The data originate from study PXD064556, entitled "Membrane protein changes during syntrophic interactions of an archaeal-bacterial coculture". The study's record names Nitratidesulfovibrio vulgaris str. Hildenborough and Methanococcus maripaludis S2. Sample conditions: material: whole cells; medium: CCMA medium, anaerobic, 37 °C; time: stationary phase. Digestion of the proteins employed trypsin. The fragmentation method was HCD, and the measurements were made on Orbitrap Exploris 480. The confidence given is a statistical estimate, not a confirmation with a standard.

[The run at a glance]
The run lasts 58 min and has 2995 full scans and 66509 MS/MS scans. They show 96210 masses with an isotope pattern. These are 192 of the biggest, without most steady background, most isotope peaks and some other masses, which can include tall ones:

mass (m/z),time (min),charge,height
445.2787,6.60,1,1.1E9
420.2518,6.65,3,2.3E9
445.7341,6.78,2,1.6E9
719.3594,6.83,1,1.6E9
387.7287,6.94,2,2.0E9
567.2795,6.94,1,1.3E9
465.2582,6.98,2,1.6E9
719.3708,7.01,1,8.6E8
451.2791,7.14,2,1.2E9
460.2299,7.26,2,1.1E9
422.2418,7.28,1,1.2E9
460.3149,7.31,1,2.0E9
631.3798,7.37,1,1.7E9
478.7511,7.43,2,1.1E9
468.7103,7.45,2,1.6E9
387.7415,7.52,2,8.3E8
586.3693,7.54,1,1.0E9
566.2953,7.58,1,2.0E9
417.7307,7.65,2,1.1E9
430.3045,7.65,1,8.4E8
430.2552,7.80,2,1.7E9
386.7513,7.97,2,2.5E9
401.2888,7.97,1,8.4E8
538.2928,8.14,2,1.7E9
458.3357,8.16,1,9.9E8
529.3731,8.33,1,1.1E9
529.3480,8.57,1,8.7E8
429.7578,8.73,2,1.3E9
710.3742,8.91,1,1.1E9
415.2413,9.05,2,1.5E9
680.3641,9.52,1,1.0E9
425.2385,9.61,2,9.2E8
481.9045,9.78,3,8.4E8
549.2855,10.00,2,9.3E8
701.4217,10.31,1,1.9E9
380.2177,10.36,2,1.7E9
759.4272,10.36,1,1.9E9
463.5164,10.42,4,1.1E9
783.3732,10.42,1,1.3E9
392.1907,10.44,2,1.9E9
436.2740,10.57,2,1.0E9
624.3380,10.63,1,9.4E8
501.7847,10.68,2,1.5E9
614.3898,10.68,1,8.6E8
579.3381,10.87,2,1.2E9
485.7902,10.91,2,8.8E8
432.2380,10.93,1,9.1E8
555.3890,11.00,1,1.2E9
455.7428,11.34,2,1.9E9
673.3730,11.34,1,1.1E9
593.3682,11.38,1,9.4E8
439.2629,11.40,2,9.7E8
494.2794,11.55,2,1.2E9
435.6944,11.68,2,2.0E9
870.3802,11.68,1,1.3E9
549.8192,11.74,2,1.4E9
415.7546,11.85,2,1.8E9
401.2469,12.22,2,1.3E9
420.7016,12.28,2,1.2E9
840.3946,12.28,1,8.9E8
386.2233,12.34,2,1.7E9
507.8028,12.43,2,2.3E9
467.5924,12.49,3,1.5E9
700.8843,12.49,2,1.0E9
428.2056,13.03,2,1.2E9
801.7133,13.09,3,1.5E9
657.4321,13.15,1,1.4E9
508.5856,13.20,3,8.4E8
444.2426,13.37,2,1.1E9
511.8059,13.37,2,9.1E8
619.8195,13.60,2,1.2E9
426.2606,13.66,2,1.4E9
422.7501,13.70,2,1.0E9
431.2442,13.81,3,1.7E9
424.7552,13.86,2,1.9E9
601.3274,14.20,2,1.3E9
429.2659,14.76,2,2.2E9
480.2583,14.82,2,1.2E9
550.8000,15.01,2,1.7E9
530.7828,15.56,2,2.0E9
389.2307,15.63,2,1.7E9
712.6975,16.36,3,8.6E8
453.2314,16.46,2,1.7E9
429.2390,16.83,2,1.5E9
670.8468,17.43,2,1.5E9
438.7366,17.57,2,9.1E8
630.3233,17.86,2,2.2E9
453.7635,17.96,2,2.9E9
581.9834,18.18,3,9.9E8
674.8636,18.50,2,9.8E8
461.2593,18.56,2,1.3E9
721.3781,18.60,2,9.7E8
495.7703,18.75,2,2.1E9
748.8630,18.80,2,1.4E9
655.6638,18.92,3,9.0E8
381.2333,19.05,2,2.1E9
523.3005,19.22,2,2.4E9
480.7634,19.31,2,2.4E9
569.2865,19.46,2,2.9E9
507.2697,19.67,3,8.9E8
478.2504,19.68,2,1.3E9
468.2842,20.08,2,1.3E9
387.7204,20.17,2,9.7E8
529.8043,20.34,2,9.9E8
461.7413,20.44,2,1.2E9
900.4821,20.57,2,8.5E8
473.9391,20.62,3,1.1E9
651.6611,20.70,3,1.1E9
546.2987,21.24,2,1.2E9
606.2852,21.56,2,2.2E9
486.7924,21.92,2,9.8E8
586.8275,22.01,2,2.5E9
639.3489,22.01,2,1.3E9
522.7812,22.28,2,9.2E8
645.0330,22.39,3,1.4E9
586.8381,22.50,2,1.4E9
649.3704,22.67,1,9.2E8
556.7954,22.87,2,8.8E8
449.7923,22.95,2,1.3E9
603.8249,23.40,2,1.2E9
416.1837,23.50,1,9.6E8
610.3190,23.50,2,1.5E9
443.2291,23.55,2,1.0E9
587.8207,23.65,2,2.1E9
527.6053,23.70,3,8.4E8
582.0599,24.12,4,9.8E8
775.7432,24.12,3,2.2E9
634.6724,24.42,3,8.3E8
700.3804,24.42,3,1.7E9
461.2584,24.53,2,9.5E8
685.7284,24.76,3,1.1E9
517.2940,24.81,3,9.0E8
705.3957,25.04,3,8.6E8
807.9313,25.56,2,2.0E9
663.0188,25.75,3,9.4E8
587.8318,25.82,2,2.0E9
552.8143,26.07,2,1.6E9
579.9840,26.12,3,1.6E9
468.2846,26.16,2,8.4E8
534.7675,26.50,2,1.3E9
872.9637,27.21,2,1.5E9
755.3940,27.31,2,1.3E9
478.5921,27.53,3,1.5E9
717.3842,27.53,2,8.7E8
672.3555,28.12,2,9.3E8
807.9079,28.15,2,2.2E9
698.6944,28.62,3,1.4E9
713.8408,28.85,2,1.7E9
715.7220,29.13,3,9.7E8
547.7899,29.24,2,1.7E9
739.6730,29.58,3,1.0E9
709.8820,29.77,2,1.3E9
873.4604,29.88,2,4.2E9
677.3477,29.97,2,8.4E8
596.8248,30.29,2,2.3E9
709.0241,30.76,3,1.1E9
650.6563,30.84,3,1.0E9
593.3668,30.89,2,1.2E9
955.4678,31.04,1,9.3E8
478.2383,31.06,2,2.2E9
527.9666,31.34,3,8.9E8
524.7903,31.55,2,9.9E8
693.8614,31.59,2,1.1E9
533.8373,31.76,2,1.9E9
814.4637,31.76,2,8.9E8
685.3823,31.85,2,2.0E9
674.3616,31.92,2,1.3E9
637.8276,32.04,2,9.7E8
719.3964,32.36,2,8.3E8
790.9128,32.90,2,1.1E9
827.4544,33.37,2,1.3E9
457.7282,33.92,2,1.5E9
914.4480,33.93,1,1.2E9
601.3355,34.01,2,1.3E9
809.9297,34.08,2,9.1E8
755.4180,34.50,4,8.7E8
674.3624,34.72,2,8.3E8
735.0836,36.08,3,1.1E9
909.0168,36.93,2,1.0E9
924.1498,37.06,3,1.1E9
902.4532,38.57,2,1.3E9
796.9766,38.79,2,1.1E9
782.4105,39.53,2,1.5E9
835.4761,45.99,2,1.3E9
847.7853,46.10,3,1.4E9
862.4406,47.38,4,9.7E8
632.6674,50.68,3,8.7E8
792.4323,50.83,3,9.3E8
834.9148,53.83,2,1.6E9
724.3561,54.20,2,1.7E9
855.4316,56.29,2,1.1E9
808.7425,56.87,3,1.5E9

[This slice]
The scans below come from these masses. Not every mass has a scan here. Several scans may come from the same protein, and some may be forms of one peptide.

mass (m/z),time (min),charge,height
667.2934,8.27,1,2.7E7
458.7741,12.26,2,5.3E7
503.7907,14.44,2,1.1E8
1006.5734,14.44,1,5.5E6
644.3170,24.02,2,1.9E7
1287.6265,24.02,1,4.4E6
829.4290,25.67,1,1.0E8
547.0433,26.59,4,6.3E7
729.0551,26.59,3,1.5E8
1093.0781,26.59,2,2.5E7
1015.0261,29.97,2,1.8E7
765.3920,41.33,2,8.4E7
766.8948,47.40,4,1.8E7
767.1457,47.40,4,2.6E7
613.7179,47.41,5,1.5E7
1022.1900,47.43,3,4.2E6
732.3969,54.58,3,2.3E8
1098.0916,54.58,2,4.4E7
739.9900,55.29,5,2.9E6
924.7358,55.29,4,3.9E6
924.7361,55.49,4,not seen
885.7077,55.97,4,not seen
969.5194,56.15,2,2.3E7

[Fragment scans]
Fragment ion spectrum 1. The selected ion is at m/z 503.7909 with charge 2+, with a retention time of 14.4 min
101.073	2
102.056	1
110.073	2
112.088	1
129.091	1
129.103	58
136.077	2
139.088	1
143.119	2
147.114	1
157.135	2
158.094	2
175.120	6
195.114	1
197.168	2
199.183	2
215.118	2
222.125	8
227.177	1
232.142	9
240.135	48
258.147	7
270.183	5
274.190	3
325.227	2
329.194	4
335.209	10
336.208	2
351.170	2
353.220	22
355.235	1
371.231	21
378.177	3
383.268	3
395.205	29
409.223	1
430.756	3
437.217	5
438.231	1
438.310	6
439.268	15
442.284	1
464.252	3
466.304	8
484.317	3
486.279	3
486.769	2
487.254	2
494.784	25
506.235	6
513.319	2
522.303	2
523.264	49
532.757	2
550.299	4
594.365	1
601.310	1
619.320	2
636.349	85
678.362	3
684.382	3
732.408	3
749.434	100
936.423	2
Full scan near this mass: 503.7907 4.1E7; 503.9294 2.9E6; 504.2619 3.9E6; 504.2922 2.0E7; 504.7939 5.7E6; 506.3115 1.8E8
Suggested sequence: EKLLQYGR (confidence 99%)
Explained peaks:
101.073	2	Imm-Q
102.056	1	a1
110.073	2	n/a
112.088	1	Imm-R-17
129.091	1	n/a
129.103	58	n/a
136.077	2	Imm-Y
139.088	1	n/a
143.119	2	n/a
147.114	1	n/a
157.135	2	n/a
158.094	2	y1-17
175.120	6	y1
195.114	1	n/a
197.168	2	n/a
199.183	2	int(LL-28)
215.118	2	y2-17
222.125	8	n/a
227.177	1	int(LL)
232.142	9	y2
240.135	48	b2-18
258.147	7	b2
270.183	5	n/a
274.190	3	n/a
325.227	2	n/a
329.194	4	n/a
335.209	10	n/a
336.208	2	n/a
351.170	2	n/a
353.220	22	b3-18
355.235	1	int(LLQ)
371.231	21	b3
378.177	3	y3-17
383.268	3	n/a
395.205	29	y3
409.223	1	n/a
430.756	3	y7-17^2
437.217	5	n/a
438.231	1	n/a
438.310	6	n/a
439.268	15	y7^2
442.284	1	n/a
464.252	3	n/a
466.304	8	b4-18
484.317	3	b4
486.279	3	n/a
486.769	2	n/a
487.254	2	n/a
494.784	25	precursor-18^2
506.235	6	y4-17
513.319	2	n/a
522.303	2	n/a
523.264	49	y4
532.757	2	n/a
550.299	4	n/a
594.365	1	b5-18
601.310	1	n/a
619.320	2	y5-17
636.349	85	y5
678.362	3	n/a
684.382	3	n/a
732.408	3	y6-17
749.434	100	y6
936.423	2	n/a

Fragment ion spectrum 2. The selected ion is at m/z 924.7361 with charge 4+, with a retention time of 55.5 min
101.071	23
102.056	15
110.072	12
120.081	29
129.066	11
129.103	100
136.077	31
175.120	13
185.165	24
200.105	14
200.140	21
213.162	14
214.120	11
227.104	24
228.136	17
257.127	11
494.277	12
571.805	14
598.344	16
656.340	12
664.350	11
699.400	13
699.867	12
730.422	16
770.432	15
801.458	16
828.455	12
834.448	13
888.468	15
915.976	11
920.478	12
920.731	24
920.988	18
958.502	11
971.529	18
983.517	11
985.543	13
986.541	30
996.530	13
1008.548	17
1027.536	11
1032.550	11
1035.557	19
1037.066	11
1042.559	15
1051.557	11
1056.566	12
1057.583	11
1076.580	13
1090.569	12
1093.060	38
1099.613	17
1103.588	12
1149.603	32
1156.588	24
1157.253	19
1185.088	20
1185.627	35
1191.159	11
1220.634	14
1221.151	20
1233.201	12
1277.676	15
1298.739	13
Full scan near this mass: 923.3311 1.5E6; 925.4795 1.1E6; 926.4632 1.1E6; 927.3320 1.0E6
Suggested sequence: RVWGVTAKDENAAIDEAIARTEFFFESLGVPTR (confidence 90%)
Explained peaks:
101.071	23	n/a
102.056	15	Imm-E
110.072	12	n/a
120.081	29	Imm-F
129.066	11	n/a
129.103	100	n/a
136.077	31	n/a
175.120	13	y1
185.165	24	n/a
200.105	14	n/a
200.140	21	n/a
213.162	14	n/a
214.120	11	n/a
227.104	24	n/a
228.136	17	y4-17^2
257.127	11	int(NAA)
494.277	12	y9-18^2
571.805	14	b10^2
598.344	16	b5
656.340	12	n/a
664.350	11	b12^2
699.400	13	b6
699.867	12	b13^2
730.422	16	n/a
770.432	15	b7
801.458	16	n/a
828.455	12	n/a
834.448	13	y14-18^2
888.468	15	n/a
915.976	11	n/a
920.478	12	precursor-17^4
920.731	24	precursor-17^4 M+1
920.988	18	precursor-17^4 M+2
958.502	11	n/a
971.529	18	n/a
983.517	11	n/a
985.543	13	n/a
986.541	30	n/a
996.530	13	b9-17
1008.548	17	n/a
1027.536	11	n/a
1032.550	11	n/a
1035.557	19	y18^2
1037.066	11	n/a
1042.559	15	n/a
1051.557	11	n/a
1056.566	12	n/a
1057.583	11	n/a
1076.580	13	n/a
1090.569	12	n/a
1093.060	38	y19^2
1099.613	17	n/a
1103.588	12	n/a
1149.603	32	y20^2
1156.588	24	n/a
1157.253	19	n/a
1185.088	20	n/a
1185.627	35	n/a
1191.159	11	n/a
1220.634	14	y22^2
1221.151	20	n/a
1233.201	12	n/a
1277.676	15	y23^2
1298.739	13	n/a

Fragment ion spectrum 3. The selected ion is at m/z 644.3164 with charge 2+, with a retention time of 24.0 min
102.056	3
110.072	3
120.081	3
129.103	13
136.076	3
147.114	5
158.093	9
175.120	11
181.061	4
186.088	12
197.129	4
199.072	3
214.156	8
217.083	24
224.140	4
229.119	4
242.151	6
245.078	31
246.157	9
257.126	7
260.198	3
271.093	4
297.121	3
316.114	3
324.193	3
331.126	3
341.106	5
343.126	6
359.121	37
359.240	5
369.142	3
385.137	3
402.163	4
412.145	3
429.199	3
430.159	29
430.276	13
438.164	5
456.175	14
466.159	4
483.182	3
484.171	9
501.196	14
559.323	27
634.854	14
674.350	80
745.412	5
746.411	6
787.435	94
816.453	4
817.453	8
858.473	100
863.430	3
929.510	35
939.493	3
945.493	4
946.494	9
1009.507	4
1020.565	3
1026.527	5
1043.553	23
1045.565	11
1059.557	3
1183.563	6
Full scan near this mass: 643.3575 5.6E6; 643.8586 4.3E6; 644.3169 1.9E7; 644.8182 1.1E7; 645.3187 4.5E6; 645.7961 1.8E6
Suggested sequence: DENAAIDEAIAR (confidence 99%)
Explained peaks:
102.056	3	Imm-E
110.072	3	n/a
120.081	3	n/a
129.103	13	n/a
136.076	3	n/a
147.114	5	n/a
158.093	9	y1-17
175.120	11	y1
181.061	4	n/a
186.088	12	int(NA)
197.129	4	n/a
199.072	3	n/a
214.156	8	n/a
217.083	24	a2
224.140	4	n/a
229.119	4	int(ID)
242.151	6	n/a
245.078	31	b2
246.157	9	y2
257.126	7	int(NAA)
260.198	3	n/a
271.093	4	n/a
297.121	3	n/a
316.114	3	int(DEA)
324.193	3	n/a
331.126	3	a3
341.106	5	n/a
343.126	6	n/a
359.121	37	b3
359.240	5	y3
369.142	3	n/a
385.137	3	n/a
402.163	4	a4
412.145	3	b4-18
429.199	3	int(AIDE)
430.159	29	b4
430.276	13	y4
438.164	5	n/a
456.175	14	n/a
466.159	4	n/a
483.182	3	b5-18
484.171	9	b5-17
501.196	14	b5
559.323	27	y5
634.854	14	n/a
674.350	80	y6
745.412	5	n/a
746.411	6	n/a
787.435	94	y7
816.453	4	n/a
817.453	8	n/a
858.473	100	y8
863.430	3	n/a
929.510	35	y9
939.493	3	n/a
945.493	4	n/a
946.494	9	n/a
1009.507	4	n/a
1020.565	3	n/a
1026.527	5	y10-17
1043.553	23	y10
1045.565	11	n/a
1059.557	3	n/a
1183.563	6	n/a

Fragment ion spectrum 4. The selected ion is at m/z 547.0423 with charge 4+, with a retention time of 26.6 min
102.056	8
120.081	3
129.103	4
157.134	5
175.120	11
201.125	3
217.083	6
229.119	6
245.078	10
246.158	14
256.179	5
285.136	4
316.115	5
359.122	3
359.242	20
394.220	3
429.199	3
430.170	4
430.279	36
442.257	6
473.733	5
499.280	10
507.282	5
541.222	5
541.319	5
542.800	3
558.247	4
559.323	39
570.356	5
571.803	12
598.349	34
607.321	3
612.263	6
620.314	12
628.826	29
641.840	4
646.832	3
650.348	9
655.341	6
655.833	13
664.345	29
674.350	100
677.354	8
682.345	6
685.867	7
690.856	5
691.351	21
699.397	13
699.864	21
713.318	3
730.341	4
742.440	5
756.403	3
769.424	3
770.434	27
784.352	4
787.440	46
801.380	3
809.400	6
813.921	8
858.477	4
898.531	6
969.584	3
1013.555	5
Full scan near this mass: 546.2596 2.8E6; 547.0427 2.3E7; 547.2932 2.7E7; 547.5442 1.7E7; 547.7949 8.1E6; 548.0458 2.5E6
Compared with scan 3, this peptide measures about 897.52 Da heavier. Shared peaks include that scan's y1, y2, y3, y4, y5, y6, y7 and y8.
Suggested sequence: RVWGVTAKDENAAIDEAIAR (confidence 99%)
Explained peaks:
102.056	8	Imm-E
120.081	3	b2-17^2
129.103	4	n/a
157.134	5	n/a
175.120	11	y1
201.125	3	int(VT)
217.083	6	int(DE-28)
229.119	6	int(ID)
245.078	10	int(DE)
246.158	14	y2
256.179	5	b2
285.136	4	n/a
316.115	5	int(DEA)
359.122	3	int(DEN)
359.242	20	y3
394.220	3	y7^2
429.199	3	int(AIDE)
430.170	4	n/a
430.279	36	y4
442.257	6	b3
473.733	5	n/a
499.280	10	b4
507.282	5	b9^2
541.222	5	n/a
541.319	5	n/a
542.800	3	n/a
558.247	4	n/a
559.323	39	y5
570.356	5	a5
571.803	12	b10^2
598.349	34	b5
607.321	3	n/a
612.263	6	n/a
620.314	12	b11-17^2
628.826	29	b11^2
641.840	4	n/a
646.832	3	n/a
650.348	9	n/a
655.341	6	b12-18^2
655.833	13	b12-17^2
664.345	29	b12^2
674.350	100	y6
677.354	8	n/a
682.345	6	n/a
685.867	7	n/a
690.856	5	b13-18^2
691.351	21	b13-17^2
699.397	13	b6
699.864	21	b13^2
713.318	3	n/a
730.341	4	n/a
742.440	5	a7
756.403	3	b14^2
769.424	3	y7-18
770.434	27	b7
784.352	4	n/a
787.440	46	y7
801.380	3	n/a
809.400	6	n/a
813.921	8	b15^2
858.477	4	y8
898.531	6	b8
969.584	3	n/a
1013.555	5	b9

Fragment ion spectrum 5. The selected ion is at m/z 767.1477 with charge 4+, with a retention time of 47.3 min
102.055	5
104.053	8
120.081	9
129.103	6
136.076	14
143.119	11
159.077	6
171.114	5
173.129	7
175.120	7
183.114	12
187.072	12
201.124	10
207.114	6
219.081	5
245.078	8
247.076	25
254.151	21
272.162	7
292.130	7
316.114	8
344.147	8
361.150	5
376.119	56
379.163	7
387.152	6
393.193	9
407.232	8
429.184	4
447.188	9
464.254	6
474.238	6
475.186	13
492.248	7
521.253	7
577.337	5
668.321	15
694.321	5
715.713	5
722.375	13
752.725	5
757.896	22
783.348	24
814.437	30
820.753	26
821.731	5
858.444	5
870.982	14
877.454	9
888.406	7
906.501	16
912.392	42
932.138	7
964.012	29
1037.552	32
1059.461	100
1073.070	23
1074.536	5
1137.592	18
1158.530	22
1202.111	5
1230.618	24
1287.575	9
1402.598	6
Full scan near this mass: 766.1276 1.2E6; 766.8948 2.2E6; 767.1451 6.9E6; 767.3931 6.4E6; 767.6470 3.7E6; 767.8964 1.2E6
Suggested sequence: LSAYGIGEEAFDAIIAGLKEKGHTAMSER at M+1 (confidence 99%)
Explained peaks:
102.055	5	Imm-E
104.053	8	Imm-M
120.081	9	Imm-F
129.103	6	n/a
136.076	14	Imm-Y
143.119	11	int(GI-28)
159.077	6	int(SA)
171.114	5	int(GI)
173.129	7	a2
175.120	7	y1
183.114	12	b2-18
187.072	12	int(GE)
201.124	10	b2
207.114	6	n/a
219.081	5	int(MS)
245.078	8	n/a
247.076	25	n/a
254.151	21	b3-18
272.162	7	b3
292.130	7	int(AYG)
316.114	8	int(GEE)
344.147	8	n/a
361.150	5	n/a
376.119	56	n/a
379.163	7	int(SAYG)
387.152	6	int(GEEA)
393.193	9	n/a
407.232	8	n/a
429.184	4	n/a
447.188	9	n/a
464.254	6	a5
474.238	6	b5-18
475.186	13	n/a
492.248	7	b5
521.253	7	n/a
577.337	5	n/a
668.321	15	n/a
694.321	5	y6
715.713	5	y20^3
722.375	13	y13^2
752.725	5	n/a
757.896	22	y14^2
783.348	24	n/a
814.437	30	y15^2
820.753	26	y23^3
821.731	5	n/a
858.444	5	y24^3
870.982	14	y16^2
877.454	9	y25^3
888.406	7	y8
906.501	16	y17^2
912.392	42	n/a
932.138	7	n/a
964.012	29	y18^2
1037.552	32	y19^2
1059.461	100	n/a
1073.070	23	y20^2
1074.536	5	n/a
1137.592	18	y21^2
1158.530	22	n/a
1202.111	5	y22^2
1230.618	24	y23^2
1287.575	9	n/a
1402.598	6	n/a

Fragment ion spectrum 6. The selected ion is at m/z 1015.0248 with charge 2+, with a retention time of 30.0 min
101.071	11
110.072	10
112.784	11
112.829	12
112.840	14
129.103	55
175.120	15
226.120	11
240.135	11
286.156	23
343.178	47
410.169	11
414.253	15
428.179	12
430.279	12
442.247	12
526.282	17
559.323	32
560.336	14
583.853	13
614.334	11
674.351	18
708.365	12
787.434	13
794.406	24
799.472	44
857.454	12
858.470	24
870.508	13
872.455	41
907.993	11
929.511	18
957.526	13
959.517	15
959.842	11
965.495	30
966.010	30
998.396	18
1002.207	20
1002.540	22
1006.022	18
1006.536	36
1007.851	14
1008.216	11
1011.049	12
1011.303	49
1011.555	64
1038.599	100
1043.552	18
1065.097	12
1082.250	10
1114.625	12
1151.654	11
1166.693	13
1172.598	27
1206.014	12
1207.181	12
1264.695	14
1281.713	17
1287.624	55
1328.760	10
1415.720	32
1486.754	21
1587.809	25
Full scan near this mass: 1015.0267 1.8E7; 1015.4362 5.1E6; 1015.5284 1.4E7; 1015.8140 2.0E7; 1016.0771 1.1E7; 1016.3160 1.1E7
Relative to scan 4, the neutral mass is about 156.11 Da lighter. Shared peaks include that scan's y1, y4, y5, y6, y7 and y8. Moved by the same mass: that scan's b3 to 286.156 (b2 here), b4 to 343.178 (b3 here), b5 to 442.247 (b4 here), b7 to 614.334 (b6 here), b9 to 857.454 (b8 here).
Suggested sequence: VWGVTAKDENAAIDEAIAR (confidence 99%)
Explained peaks:
101.071	11	n/a
110.072	10	n/a
112.784	11	n/a
112.829	12	n/a
112.840	14	n/a
129.103	55	n/a
175.120	15	y1
226.120	11	n/a
240.135	11	n/a
286.156	23	b2
343.178	47	b3
410.169	11	n/a
414.253	15	a4
428.179	12	n/a
430.279	12	y4
442.247	12	b4
526.282	17	n/a
559.323	32	y5
560.336	14	n/a
583.853	13	n/a
614.334	11	b6
674.351	18	y6
708.365	12	y13^2
787.434	13	y7
794.406	24	y15^2
799.472	44	n/a
857.454	12	b8
858.470	24	y8
870.508	13	n/a
872.455	41	y17^2
907.993	11	n/a
929.511	18	y9
957.526	13	n/a
959.517	15	n/a
959.842	11	n/a
965.495	30	y18^2
966.010	30	n/a
998.396	18	n/a
1002.207	20	n/a
1002.540	22	n/a
1006.022	18	precursor-18^2
1006.536	36	n/a
1007.851	14	n/a
1008.216	11	n/a
1011.049	12	n/a
1011.303	49	n/a
1011.555	64	n/a
1038.599	100	n/a
1043.552	18	y10
1065.097	12	n/a
1082.250	10	n/a
1114.625	12	n/a
1151.654	11	n/a
1166.693	13	n/a
1172.598	27	y11
1206.014	12	n/a
1207.181	12	n/a
1264.695	14	n/a
1281.713	17	n/a
1287.624	55	y12
1328.760	10	n/a
1415.720	32	y13
1486.754	21	y14
1587.809	25	y15

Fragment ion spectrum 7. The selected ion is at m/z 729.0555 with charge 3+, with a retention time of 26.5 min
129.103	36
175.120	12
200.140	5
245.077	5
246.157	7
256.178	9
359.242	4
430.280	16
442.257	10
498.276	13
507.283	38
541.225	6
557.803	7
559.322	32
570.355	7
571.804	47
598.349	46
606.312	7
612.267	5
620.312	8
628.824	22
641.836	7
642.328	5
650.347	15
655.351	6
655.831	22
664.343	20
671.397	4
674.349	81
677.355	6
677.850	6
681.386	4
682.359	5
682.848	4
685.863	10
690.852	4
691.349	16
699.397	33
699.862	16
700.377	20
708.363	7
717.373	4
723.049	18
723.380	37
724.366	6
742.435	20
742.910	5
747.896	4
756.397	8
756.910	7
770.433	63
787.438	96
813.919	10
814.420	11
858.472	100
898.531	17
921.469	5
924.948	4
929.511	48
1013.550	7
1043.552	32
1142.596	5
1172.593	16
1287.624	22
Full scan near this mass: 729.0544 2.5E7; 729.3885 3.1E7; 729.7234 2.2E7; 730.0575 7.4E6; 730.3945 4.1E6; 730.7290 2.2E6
Same neutral mass as scan 4, at another charge and at about the same time. Recurring here: scan 4's y1, y2, y3, y4, y5, y6, y7 and y8.
Suggested sequence: RVWGVTAKDENAAIDEAIAR (confidence 99%)
Explained peaks:
129.103	36	n/a
175.120	12	y1
200.140	5	int(AK)
245.077	5	int(DE)
246.157	7	y2
256.178	9	b2
359.242	4	y3
430.280	16	y4
442.257	10	b3
498.276	13	b9-18^2
507.283	38	b9^2
541.225	6	n/a
557.803	7	n/a
559.322	32	y5
570.355	7	a5
571.804	47	b10^2
598.349	46	b5
606.312	7	n/a
612.267	5	n/a
620.312	8	b11-17^2
628.824	22	b11^2
641.836	7	n/a
642.328	5	n/a
650.347	15	n/a
655.351	6	n/a
655.831	22	b12-17^2
664.343	20	b12^2
671.397	4	a6
674.349	81	y6
677.355	6	n/a
677.850	6	n/a
681.386	4	b6-18
682.359	5	n/a
682.848	4	n/a
685.863	10	n/a
690.852	4	b13-18^2
691.349	16	b13-17^2
699.397	33	b6
699.862	16	b13^2
700.377	20	n/a
708.363	7	y13^2
717.373	4	n/a
723.049	18	precursor-18^3
723.380	37	precursor-17^3
724.366	6	n/a
742.435	20	a7
742.910	5	n/a
747.896	4	b14-17^2
756.397	8	n/a
756.910	7	n/a
770.433	63	b7
787.438	96	y7
813.919	10	b15^2
814.420	11	b15^2 M+1
858.472	100	y8
898.531	17	b8
921.469	5	n/a
924.948	4	n/a
929.511	48	y9
1013.550	7	b9
1043.552	32	y10
1142.596	5	b10
1172.593	16	y11
1287.624	22	y12

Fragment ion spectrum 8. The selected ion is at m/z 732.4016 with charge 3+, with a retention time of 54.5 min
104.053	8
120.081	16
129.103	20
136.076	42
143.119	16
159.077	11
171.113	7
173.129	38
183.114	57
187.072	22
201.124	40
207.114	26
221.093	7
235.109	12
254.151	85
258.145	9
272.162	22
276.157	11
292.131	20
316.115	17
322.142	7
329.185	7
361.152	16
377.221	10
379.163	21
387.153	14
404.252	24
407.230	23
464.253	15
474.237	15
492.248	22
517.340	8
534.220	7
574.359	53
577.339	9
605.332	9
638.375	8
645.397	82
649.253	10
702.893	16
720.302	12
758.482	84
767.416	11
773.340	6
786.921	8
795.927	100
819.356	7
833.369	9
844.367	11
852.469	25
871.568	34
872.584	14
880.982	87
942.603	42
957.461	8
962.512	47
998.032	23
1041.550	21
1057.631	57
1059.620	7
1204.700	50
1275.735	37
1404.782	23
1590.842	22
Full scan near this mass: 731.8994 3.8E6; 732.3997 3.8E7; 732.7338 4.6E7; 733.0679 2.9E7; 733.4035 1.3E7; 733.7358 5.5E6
Suggested sequence: LSAYGIGEEAFDAIIAGLKEK (confidence 90%)
Explained peaks:
104.053	8	n/a
120.081	16	Imm-F
129.103	20	y1-18
136.076	42	Imm-Y
143.119	16	int(GI-28)
159.077	11	int(SA)
171.113	7	int(GI)
173.129	38	a2
183.114	57	b2-18
187.072	22	int(GE)
201.124	40	b2
207.114	26	int(AY-28)
221.093	7	int(YG)
235.109	12	int(AY)
254.151	85	b3-18
258.145	9	y2-18
272.162	22	b3
276.157	11	y2
292.131	20	int(AYG)
316.115	17	int(GEE)
322.142	7	int(SAY)
329.185	7	n/a
361.152	16	n/a
377.221	10	n/a
379.163	21	int(SAYG)
387.153	14	int(GEEA)
404.252	24	y3
407.230	23	n/a
464.253	15	a5
474.237	15	b5-18
492.248	22	b5
517.340	8	y4
534.220	7	n/a
574.359	53	y5
577.339	9	a6
605.332	9	b6
638.375	8	y12^2
645.397	82	y6
649.253	10	n/a
702.893	16	y13^2
720.302	12	n/a
758.482	84	y7
767.416	11	y14^2
773.340	6	n/a
786.921	8	y15-18^2
795.927	100	y15^2
819.356	7	n/a
833.369	9	n/a
844.367	11	n/a
852.469	25	y16^2
871.568	34	y8
872.584	14	n/a
880.982	87	y17^2
942.603	42	y9
957.461	8	n/a
962.512	47	y18^2
998.032	23	y19^2
1041.550	21	y20^2
1057.631	57	y10
1059.620	7	n/a
1204.700	50	y11
1275.735	37	y12
1404.782	23	y13
1590.842	22	y15

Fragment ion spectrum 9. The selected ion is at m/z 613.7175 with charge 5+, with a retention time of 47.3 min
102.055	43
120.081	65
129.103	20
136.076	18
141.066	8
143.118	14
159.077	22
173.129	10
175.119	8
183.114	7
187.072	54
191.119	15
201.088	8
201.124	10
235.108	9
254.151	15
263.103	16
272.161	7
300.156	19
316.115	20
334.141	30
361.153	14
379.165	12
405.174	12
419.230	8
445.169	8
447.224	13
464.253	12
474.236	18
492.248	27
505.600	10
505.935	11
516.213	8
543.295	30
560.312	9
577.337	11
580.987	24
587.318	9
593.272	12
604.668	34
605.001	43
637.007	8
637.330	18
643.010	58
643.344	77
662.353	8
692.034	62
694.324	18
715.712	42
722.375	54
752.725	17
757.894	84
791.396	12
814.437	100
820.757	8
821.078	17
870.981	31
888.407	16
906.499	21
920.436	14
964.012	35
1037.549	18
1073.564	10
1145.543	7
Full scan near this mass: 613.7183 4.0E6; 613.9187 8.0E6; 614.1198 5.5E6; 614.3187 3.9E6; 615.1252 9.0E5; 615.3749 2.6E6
Relative to scan 8, the neutral mass is about 869.37 Da heavier. Shared peaks include that scan's b2, b3 and b5. Moved by the same mass: that scan's y2 to 1145.543 (y10 here).
Suggested sequence: LSAYGIGEEAFDAIIAGLKEKGHTAMSER (confidence 99%)
Explained peaks:
102.055	43	Imm-E
120.081	65	Imm-F
129.103	20	n/a
136.076	18	Imm-Y
141.066	8	int(SA-18)
143.118	14	n/a
159.077	22	int(SA)
173.129	10	a2
175.119	8	y1
183.114	7	b2-18
187.072	54	int(GE)
191.119	15	n/a
201.088	8	int(EA)
201.124	10	b2
235.108	9	int(AY)
254.151	15	b3-18
263.103	16	int(FD)
272.161	7	b3
300.156	19	int(IGE)
316.115	20	int(GEE)
334.141	30	int(AFD)
361.153	14	n/a
379.165	12	int(SAYG)
405.174	12	n/a
419.230	8	n/a
445.169	8	n/a
447.224	13	int(FDAI)
464.253	12	a5
474.236	18	b5-18
492.248	27	b5
505.600	10	y14^3
505.935	11	y14^3 M+1
516.213	8	n/a
543.295	30	y15^3
560.312	9	n/a
577.337	11	n/a
580.987	24	y16^3
587.318	9	b6-18
593.272	12	y5
604.668	34	y17^3
605.001	43	y17^3 M+1
637.007	8	n/a
637.330	18	y11^2
643.010	58	y18^3
643.344	77	y18^3 M+1
662.353	8	b7
692.034	62	y19^3
694.324	18	y6
715.712	42	y20^3
722.375	54	y13^2
752.725	17	n/a
757.894	84	y14^2
791.396	12	b8
814.437	100	y15^2
820.757	8	y23^3
821.078	17	n/a
870.981	31	y16^2
888.407	16	y8
906.499	21	y17^2
920.436	14	b9
964.012	35	y18^2
1037.549	18	y19^2
1073.564	10	n/a
1145.543	7	y10

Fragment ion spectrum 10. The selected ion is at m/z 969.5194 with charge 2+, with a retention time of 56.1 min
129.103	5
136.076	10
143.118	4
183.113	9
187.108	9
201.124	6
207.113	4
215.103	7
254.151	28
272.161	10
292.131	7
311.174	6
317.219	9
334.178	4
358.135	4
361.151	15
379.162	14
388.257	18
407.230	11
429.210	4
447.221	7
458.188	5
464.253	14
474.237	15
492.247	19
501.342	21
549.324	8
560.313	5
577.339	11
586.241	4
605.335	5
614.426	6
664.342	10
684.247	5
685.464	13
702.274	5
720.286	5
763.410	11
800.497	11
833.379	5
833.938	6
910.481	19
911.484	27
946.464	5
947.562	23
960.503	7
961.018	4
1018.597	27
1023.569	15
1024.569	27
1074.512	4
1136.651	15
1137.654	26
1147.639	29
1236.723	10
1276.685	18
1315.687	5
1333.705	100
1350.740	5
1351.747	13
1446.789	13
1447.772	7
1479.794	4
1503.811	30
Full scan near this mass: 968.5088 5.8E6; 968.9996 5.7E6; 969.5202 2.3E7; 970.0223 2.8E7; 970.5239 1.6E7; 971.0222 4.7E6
Against scan 8, the neutral mass is about 257.16 Da lighter. Shared peaks include that scan's b2, b3, b5 and b6. Shifted by that mass, divided by the ion's charge: scan 8's y11 to 947.562 (y9 here), y12 to 1018.597 (y10 here), y13 to 1147.639 (y11 here), y15 to 1333.705 (y13 here), y18^2 to 833.938 (y16^2 here).
Suggested sequence: LSAYGIGEEAFDAIIAGLK (confidence 99%)
Explained peaks:
129.103	5	y1-18
136.076	10	Imm-Y
143.118	4	n/a
183.113	9	b2-18
187.108	9	n/a
201.124	6	b2
207.113	4	n/a
215.103	7	n/a
254.151	28	b3-18
272.161	10	b3
292.131	7	int(AYG)
311.174	6	n/a
317.219	9	y3
334.178	4	int(YGI)
358.135	4	n/a
361.151	15	n/a
379.162	14	int(SAYG)
388.257	18	y4
407.230	11	n/a
429.210	4	n/a
447.221	7	n/a
458.188	5	n/a
464.253	14	a5
474.237	15	b5-18
492.247	19	b5
501.342	21	y5
549.324	8	n/a
560.313	5	n/a
577.339	11	a6
586.241	4	n/a
605.335	5	b6
614.426	6	y6
664.342	10	n/a
684.247	5	n/a
685.464	13	y7
702.274	5	n/a
720.286	5	n/a
763.410	11	n/a
800.497	11	y8
833.379	5	n/a
833.938	6	y16^2
910.481	19	n/a
911.484	27	n/a
946.464	5	n/a
947.562	23	y9
960.503	7	n/a
961.018	4	n/a
1018.597	27	y10
1023.569	15	n/a
1024.569	27	n/a
1074.512	4	n/a
1136.651	15	n/a
1137.654	26	n/a
1147.639	29	y11
1236.723	10	n/a
1276.685	18	y12
1315.687	5	y13-18
1333.705	100	y13
1350.740	5	n/a
1351.747	13	n/a
1446.789	13	y14
1447.772	7	n/a
1479.794	4	n/a
1503.811	30	y15
Probable co-eluting peptide: DVENQDVLLFVDNIFR/2 at m/z 968.51, with 215.103 b2, 458.188 b4, 664.342 y5, 763.410 y6, 910.481 y7, 1023.569 y8, 1136.651 y9, 1350.740 y11

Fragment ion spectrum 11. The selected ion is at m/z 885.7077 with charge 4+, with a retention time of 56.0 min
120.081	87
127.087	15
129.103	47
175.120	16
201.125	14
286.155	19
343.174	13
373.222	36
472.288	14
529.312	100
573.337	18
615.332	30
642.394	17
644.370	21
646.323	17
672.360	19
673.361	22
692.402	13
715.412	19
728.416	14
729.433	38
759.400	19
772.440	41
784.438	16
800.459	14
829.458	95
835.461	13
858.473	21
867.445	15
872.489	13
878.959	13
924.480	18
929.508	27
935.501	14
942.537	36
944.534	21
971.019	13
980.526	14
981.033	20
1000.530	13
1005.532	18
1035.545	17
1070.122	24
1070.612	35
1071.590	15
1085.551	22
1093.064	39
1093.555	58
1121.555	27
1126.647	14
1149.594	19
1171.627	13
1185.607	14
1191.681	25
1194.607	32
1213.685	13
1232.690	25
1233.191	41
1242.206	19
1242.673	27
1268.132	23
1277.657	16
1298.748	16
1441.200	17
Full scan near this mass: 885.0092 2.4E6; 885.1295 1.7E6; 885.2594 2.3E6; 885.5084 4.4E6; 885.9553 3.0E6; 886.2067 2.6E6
Relative to scan 2, the neutral mass is about 156.11 Da lighter. Recurring here: that scan's y1, y18^2, y19^2, y20^2 and y23^2.
Suggested sequence: VWGVTAKDENAAIDEAIARTEFFFESLGVPTR (confidence 99%)
Explained peaks:
120.081	87	Imm-F
127.087	15	n/a
129.103	47	n/a
175.120	16	y1
201.125	14	n/a
286.155	19	b2
343.174	13	b3
373.222	36	y3
472.288	14	y4
529.312	100	y5
573.337	18	n/a
615.332	30	n/a
642.394	17	y6
644.370	21	n/a
646.323	17	n/a
672.360	19	n/a
673.361	22	n/a
692.402	13	n/a
715.412	19	n/a
728.416	14	n/a
729.433	38	y7
759.400	19	n/a
772.440	41	n/a
784.438	16	n/a
800.459	14	n/a
829.458	95	n/a
835.461	13	n/a
858.473	21	y8
867.445	15	n/a
872.489	13	n/a
878.959	13	y15^2
924.480	18	n/a
929.508	27	n/a
935.501	14	y16^2
942.537	36	n/a
944.534	21	n/a
971.019	13	y17^2
980.526	14	n/a
981.033	20	n/a
1000.530	13	n/a
1005.532	18	y9
1035.545	17	y18^2
1070.122	24	n/a
1070.612	35	n/a
1071.590	15	n/a
1085.551	22	y30^3
1093.064	39	y19^2
1093.555	58	n/a
1121.555	27	n/a
1126.647	14	n/a
1149.594	19	y20^2
1171.627	13	n/a
1185.607	14	b22-18^2
1191.681	25	n/a
1194.607	32	b22^2
1213.685	13	n/a
1232.690	25	n/a
1233.191	41	n/a
1242.206	19	n/a
1242.673	27	n/a
1268.132	23	b23^2
1277.657	16	y23^2
1298.748	16	n/a
1441.200	17	b26-17^2

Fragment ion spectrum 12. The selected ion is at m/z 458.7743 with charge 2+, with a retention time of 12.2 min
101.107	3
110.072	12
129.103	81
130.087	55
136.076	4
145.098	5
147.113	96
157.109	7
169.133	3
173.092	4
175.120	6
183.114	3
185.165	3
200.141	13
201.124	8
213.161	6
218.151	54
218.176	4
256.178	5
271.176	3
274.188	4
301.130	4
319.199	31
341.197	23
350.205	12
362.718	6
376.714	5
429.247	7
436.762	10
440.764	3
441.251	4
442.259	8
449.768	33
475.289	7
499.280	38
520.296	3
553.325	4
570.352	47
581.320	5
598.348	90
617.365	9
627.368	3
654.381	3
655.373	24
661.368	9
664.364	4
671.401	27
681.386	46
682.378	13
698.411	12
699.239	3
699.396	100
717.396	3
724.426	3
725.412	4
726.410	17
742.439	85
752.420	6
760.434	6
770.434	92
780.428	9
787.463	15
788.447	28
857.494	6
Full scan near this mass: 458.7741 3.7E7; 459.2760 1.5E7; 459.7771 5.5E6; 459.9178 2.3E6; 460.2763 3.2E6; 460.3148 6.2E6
Compared with scan 4, this peptide measures about 1268.61 Da lighter. The peaks in common include scan 4's b2, b3, b4, b5, b6 and b7.
Suggested sequence: RVWGVTAK (confidence 99%)
Explained peaks:
101.107	3	Imm-K
110.072	12	n/a
129.103	81	y1-18
130.087	55	y1-17
136.076	4	n/a
145.098	5	int(TA-28)
147.113	96	y1
157.109	7	n/a
169.133	3	n/a
173.092	4	int(TA)
175.120	6	n/a
183.114	3	n/a
185.165	3	n/a
200.141	13	y2-18
201.124	8	y2-17
213.161	6	n/a
218.151	54	y2
218.176	4	n/a
256.178	5	b2
271.176	3	n/a
274.188	4	n/a
301.130	4	n/a
319.199	31	y3
341.197	23	b6-18^2
350.205	12	b6^2
362.718	6	n/a
376.714	5	b7-18^2
429.247	7	n/a
436.762	10	n/a
440.764	3	n/a
441.251	4	n/a
442.259	8	b3
449.768	33	precursor-18^2
475.289	7	y5
499.280	38	b4
520.296	3	n/a
553.325	4	n/a
570.352	47	a5
581.320	5	b5-17
598.348	90	b5
617.365	9	n/a
627.368	3	n/a
654.381	3	n/a
655.373	24	n/a
661.368	9	y6
664.364	4	n/a
671.401	27	a6
681.386	46	b6-18
682.378	13	n/a
698.411	12	n/a
699.239	3	n/a
699.396	100	b6
717.396	3	n/a
724.426	3	n/a
725.412	4	n/a
726.410	17	n/a
742.439	85	a7
752.420	6	b7-18
760.434	6	y7
770.434	92	b7
780.428	9	n/a
787.463	15	n/a
788.447	28	n/a
857.494	6	n/a

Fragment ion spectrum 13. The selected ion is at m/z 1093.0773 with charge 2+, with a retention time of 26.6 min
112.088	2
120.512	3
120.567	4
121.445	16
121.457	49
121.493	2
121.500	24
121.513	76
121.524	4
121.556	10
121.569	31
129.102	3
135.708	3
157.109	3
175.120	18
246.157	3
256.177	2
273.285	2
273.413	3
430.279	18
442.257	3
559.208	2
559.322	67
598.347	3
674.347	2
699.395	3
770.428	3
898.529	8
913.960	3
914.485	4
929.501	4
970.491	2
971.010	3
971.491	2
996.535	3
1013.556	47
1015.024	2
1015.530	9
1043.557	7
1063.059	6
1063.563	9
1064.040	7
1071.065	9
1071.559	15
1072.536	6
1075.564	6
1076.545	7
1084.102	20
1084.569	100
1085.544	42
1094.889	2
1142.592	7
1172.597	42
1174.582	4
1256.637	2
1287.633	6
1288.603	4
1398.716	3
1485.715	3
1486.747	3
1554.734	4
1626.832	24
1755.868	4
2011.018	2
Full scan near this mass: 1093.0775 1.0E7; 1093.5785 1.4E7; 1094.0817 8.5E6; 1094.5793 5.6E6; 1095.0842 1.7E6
The same neutral mass as scan 4, in a different charge state and at about the same time. The peaks in common include that scan's b7, b8, b9, y1, y2, y4, y5 and y6.
Suggested sequence: RVWGVTAKDENAAIDEAIAR (confidence 99%)
Explained peaks:
112.088	2	Imm-R-17
120.512	3	n/a
120.567	4	n/a
121.445	16	n/a
121.457	49	n/a
121.493	2	n/a
121.500	24	n/a
121.513	76	n/a
121.524	4	n/a
121.556	10	n/a
121.569	31	n/a
129.102	3	n/a
135.708	3	n/a
157.109	3	y1-18
175.120	18	y1
246.157	3	y2
256.177	2	b2
273.285	2	n/a
273.413	3	n/a
430.279	18	y4
442.257	3	b3
559.208	2	n/a
559.322	67	y5
598.347	3	b5
674.347	2	y6
699.395	3	b6
770.428	3	b7
898.529	8	b8
913.960	3	b17^2
914.485	4	n/a
929.501	4	y9
970.491	2	b18^2
971.010	3	n/a
971.491	2	n/a
996.535	3	b9-17
1013.556	47	b9
1015.024	2	y19^2
1015.530	9	n/a
1043.557	7	y10
1063.059	6	n/a
1063.563	9	n/a
1064.040	7	n/a
1071.065	9	n/a
1071.559	15	n/a
1072.536	6	n/a
1075.564	6	n/a
1076.545	7	n/a
1084.102	20	n/a
1084.569	100	precursor-17^2
1085.544	42	n/a
1094.889	2	n/a
1142.592	7	b10
1172.597	42	y11
1174.582	4	n/a
1256.637	2	b11
1287.633	6	y12
1288.603	4	n/a
1398.716	3	b13
1485.715	3	n/a
1486.747	3	y14
1554.734	4	n/a
1626.832	24	b15
1755.868	4	b16
2011.018	2	b19

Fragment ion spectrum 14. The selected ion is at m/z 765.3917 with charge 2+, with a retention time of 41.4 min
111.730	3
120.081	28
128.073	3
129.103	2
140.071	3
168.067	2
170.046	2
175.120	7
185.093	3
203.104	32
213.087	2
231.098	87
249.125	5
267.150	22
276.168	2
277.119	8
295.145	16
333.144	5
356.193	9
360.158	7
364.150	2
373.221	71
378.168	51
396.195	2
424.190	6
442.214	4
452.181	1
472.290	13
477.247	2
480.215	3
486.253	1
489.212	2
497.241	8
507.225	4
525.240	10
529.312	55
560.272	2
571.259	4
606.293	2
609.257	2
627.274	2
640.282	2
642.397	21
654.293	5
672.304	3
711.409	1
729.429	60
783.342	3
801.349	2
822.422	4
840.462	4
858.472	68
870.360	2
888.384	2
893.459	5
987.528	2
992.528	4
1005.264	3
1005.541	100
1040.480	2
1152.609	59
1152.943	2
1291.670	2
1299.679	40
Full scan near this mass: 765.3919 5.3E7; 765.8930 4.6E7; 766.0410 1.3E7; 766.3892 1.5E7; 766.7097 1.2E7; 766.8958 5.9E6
Relative to scan 11, the neutral mass is about 2010.03 Da lighter. The peaks in common include scan 11's y1, y3, y4, y5, y6, y7, y8 and y9.
Suggested sequence: TEFFFESLGVPTR (confidence 99%)
Explained peaks:
111.730	3	n/a
120.081	28	Imm-F
128.073	3	n/a
129.103	2	n/a
140.071	3	n/a
168.067	2	n/a
170.046	2	n/a
175.120	7	y1
185.093	3	n/a
203.104	32	a2
213.087	2	b2-18
231.098	87	b2
249.125	5	int(EF-28)
267.150	22	int(FF-28)
276.168	2	y2
277.119	8	int(EF)
295.145	16	int(FF)
333.144	5	n/a
356.193	9	y3-17
360.158	7	b3-18
364.150	2	int(FES)
373.221	71	y3
378.168	51	b3
396.195	2	n/a
424.190	6	int(EFF)
442.214	4	int(FFF)
452.181	1	n/a
472.290	13	y4
477.247	2	n/a
480.215	3	n/a
486.253	1	n/a
489.212	2	n/a
497.241	8	a4
507.225	4	b4-18
525.240	10	b4
529.312	55	y5
560.272	2	n/a
571.259	4	int(EFFF)
606.293	2	n/a
609.257	2	n/a
627.274	2	n/a
640.282	2	n/a
642.397	21	y6
654.293	5	b5-18
672.304	3	b5
711.409	1	n/a
729.429	60	y7
783.342	3	b6-18
801.349	2	b6
822.422	4	n/a
840.462	4	y8-18
858.472	68	y8
870.360	2	n/a
888.384	2	b7
893.459	5	n/a
987.528	2	y9-18
992.528	4	n/a
1005.264	3	n/a
1005.541	100	y9
1040.480	2	b9-18
1152.609	59	y10
1152.943	2	n/a
1291.670	2	n/a
1299.679	40	y11
Probable co-eluting peptide: NSMEATSNAVEAVVASNMLTTR/3 at m/z 766.04, with 822.422 y7, 893.459 y8, 992.528 y9, 1291.670 y12

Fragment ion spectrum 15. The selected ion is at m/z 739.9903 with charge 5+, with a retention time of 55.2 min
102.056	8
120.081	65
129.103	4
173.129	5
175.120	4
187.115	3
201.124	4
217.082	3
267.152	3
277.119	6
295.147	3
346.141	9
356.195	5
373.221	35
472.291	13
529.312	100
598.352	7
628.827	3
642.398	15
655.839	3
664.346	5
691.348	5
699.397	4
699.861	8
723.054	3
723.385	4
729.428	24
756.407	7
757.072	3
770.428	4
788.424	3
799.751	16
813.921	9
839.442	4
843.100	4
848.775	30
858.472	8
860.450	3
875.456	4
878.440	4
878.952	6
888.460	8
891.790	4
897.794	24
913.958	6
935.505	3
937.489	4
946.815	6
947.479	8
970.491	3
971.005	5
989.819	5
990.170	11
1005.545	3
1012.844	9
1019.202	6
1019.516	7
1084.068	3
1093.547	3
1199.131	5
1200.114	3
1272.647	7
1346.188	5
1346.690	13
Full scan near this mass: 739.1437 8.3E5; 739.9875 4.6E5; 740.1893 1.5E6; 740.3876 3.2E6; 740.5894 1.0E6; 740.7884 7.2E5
Same neutral mass as scan 2, in a different charge state and at about the same time. The peaks in common include scan 2's b5, b6, b7, b12^2, b13^2 and y1.
Suggested sequence: RVWGVTAKDENAAIDEAIARTEFFFESLGVPTR (confidence 99%)
Explained peaks:
102.056	8	Imm-E
120.081	65	Imm-F
129.103	4	n/a
173.129	5	int(VT-28)
175.120	4	y1
187.115	3	y3^2
201.124	4	int(VT)
217.082	3	int(ES)
267.152	3	int(FF-28)
277.119	6	int(EF)
295.147	3	int(FF)
346.141	9	n/a
356.195	5	y3-17
373.221	35	y3
472.291	13	y4
529.312	100	y5
598.352	7	b5
628.827	3	b11^2
642.398	15	y6
655.839	3	b12-17^2
664.346	5	b12^2
691.348	5	b13-17^2
699.397	4	b6
699.861	8	b13^2
723.054	3	b20^3
723.385	4	b20^3 M+1
729.428	24	y7
756.407	7	b14^2
757.072	3	n/a
770.428	4	b7
788.424	3	n/a
799.751	16	b22^3
813.921	9	b15^2
839.442	4	n/a
843.100	4	n/a
848.775	30	b23^3
858.472	8	y8
860.450	3	n/a
875.456	4	n/a
878.440	4	b16^2
878.952	6	y15^2
888.460	8	n/a
891.790	4	n/a
897.794	24	b24^3
913.958	6	b17^2
935.505	3	y16^2
937.489	4	n/a
946.815	6	b25^3
947.479	8	n/a
970.491	3	b18^2
971.005	5	n/a
989.819	5	b26^3
990.170	11	n/a
1005.545	3	y9
1012.844	9	n/a
1019.202	6	n/a
1019.516	7	n/a
1084.068	3	b20^2
1093.547	3	n/a
1199.131	5	b22^2
1200.114	3	n/a
1272.647	7	b23^2
1346.188	5	b24^2
1346.690	13	b24^2 M+1

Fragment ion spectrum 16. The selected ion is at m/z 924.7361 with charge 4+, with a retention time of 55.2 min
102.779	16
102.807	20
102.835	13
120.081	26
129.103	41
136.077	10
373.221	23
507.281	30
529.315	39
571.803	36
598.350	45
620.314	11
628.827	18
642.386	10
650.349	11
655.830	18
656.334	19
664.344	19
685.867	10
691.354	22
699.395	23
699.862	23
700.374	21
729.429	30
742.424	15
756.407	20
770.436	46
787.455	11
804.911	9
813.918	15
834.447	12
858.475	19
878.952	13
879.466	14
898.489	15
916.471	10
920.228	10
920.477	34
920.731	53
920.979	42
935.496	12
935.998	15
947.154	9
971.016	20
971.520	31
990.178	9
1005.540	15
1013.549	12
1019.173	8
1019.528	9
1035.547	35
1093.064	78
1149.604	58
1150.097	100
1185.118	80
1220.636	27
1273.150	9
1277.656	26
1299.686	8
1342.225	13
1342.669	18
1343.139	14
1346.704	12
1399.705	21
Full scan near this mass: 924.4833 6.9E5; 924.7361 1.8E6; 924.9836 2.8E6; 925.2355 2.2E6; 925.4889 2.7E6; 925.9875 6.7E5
The same precursor as scan 2 and at about the same time. The peaks in common include scan 2's b10^2, b12^2, b13^2, y18^2, y19^2, y20^2, y22^2 and y23^2.
Suggested sequence: RVWGVTAKDENAAIDEAIARTEFFFESLGVPTR (confidence 99%)
Explained peaks:
102.779	16	n/a
102.807	20	n/a
102.835	13	n/a
120.081	26	Imm-F
129.103	41	n/a
136.077	10	n/a
373.221	23	y3
507.281	30	b9^2
529.315	39	y5
571.803	36	b10^2
598.350	45	b5
620.314	11	b11-17^2
628.827	18	b11^2
642.386	10	n/a
650.349	11	y11^2
655.830	18	b12-17^2
656.334	19	b12-17^2 M+1
664.344	19	b12^2
685.867	10	n/a
691.354	22	b13-17^2
699.395	23	b6
699.862	23	b13^2
700.374	21	n/a
729.429	30	y7
742.424	15	n/a
756.407	20	b14^2
770.436	46	b7
787.455	11	n/a
804.911	9	b15-18^2
813.918	15	b15^2
834.447	12	y14-18^2
858.475	19	y8
878.952	13	y15^2
879.466	14	n/a
898.489	15	n/a
916.471	10	n/a
920.228	10	precursor-18^4
920.477	34	precursor-17^4
920.731	53	precursor-17^4 M+1
920.979	42	precursor-17^4 M+2
935.496	12	y16^2
935.998	15	y16^2 M+1
947.154	9	n/a
971.016	20	y17^2
971.520	31	y17^2 M+1
990.178	9	n/a
1005.540	15	y9
1013.549	12	b9
1019.173	8	n/a
1019.528	9	n/a
1035.547	35	y18^2
1093.064	78	y19^2
1149.604	58	y20^2
1150.097	100	y20^2 M+1
1185.118	80	y21^2
1220.636	27	y22^2
1273.150	9	n/a
1277.656	26	y23^2
1299.686	8	y11
1342.225	13	n/a
1342.669	18	n/a
1343.139	14	n/a
1346.704	12	n/a
1399.705	21	y25^2

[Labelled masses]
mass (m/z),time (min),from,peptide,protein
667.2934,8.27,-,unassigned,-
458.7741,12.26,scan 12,RVWGVTAK,"Alcohol dehydrogenase, iron-containing (Q729Z6)"
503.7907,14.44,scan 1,EKLLQYGR,"Alcohol dehydrogenase, iron-containing (Q729Z6)"
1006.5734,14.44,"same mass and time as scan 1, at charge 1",EKLLQYGR,"Alcohol dehydrogenase, iron-containing (Q729Z6)"
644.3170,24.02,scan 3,DENAAIDEAIAR,"Alcohol dehydrogenase, iron-containing (Q729Z6)"
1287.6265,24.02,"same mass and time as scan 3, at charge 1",DENAAIDEAIAR,"Alcohol dehydrogenase, iron-containing (Q729Z6)"
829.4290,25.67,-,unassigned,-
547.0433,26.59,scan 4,RVWGVTAKDENAAIDEAIAR,"Alcohol dehydrogenase, iron-containing (Q729Z6)"
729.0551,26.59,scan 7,RVWGVTAKDENAAIDEAIAR,"Alcohol dehydrogenase, iron-containing (Q729Z6)"
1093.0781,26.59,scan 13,RVWGVTAKDENAAIDEAIAR,"Alcohol dehydrogenase, iron-containing (Q729Z6)"
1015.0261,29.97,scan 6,VWGVTAKDENAAIDEAIAR,"Alcohol dehydrogenase, iron-containing (Q729Z6)"
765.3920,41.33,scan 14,TEFFFESLGVPTR,"Alcohol dehydrogenase, iron-containing (Q729Z6)"
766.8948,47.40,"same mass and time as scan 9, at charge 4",LSAYGIGEEAFDAIIAGLKEKGHTAMSER,"Alcohol dehydrogenase, iron-containing (Q729Z6)"
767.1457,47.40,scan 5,LSAYGIGEEAFDAIIAGLKEKGHTAMSER at M+1,"Alcohol dehydrogenase, iron-containing (Q729Z6)"
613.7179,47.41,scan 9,LSAYGIGEEAFDAIIAGLKEKGHTAMSER,"Alcohol dehydrogenase, iron-containing (Q729Z6)"
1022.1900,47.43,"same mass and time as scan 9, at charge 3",LSAYGIGEEAFDAIIAGLKEKGHTAMSER,"Alcohol dehydrogenase, iron-containing (Q729Z6)"
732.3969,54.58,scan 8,LSAYGIGEEAFDAIIAGLKEK,"Alcohol dehydrogenase, iron-containing (Q729Z6)"
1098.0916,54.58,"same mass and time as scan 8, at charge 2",LSAYGIGEEAFDAIIAGLKEK,"Alcohol dehydrogenase, iron-containing (Q729Z6)"
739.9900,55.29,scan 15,RVWGVTAKDENAAIDEAIARTEFFFESLGVPTR,"Alcohol dehydrogenase, iron-containing (Q729Z6)"
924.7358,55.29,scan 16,RVWGVTAKDENAAIDEAIARTEFFFESLGVPTR,"Alcohol dehydrogenase, iron-containing (Q729Z6)"
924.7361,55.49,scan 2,RVWGVTAKDENAAIDEAIARTEFFFESLGVPTR,"Alcohol dehydrogenase, iron-containing (Q729Z6)"
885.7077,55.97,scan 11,VWGVTAKDENAAIDEAIARTEFFFESLGVPTR,"Alcohol dehydrogenase, iron-containing (Q729Z6)"
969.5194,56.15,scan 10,LSAYGIGEEAFDAIIAGLK,"Alcohol dehydrogenase, iron-containing (Q729Z6)"

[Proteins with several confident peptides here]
- Scans 1, 2, 3, 4, 5, 6, 7, 8, 9, 10, 11, 12, 13, 14, 15 and 16: 11 peptides of Alcohol dehydrogenase, iron-containing (DVU_2201, Q729Z6, Nitratidesulfovibrio vulgaris). These scans cover residues 300-369 of its 385 residues.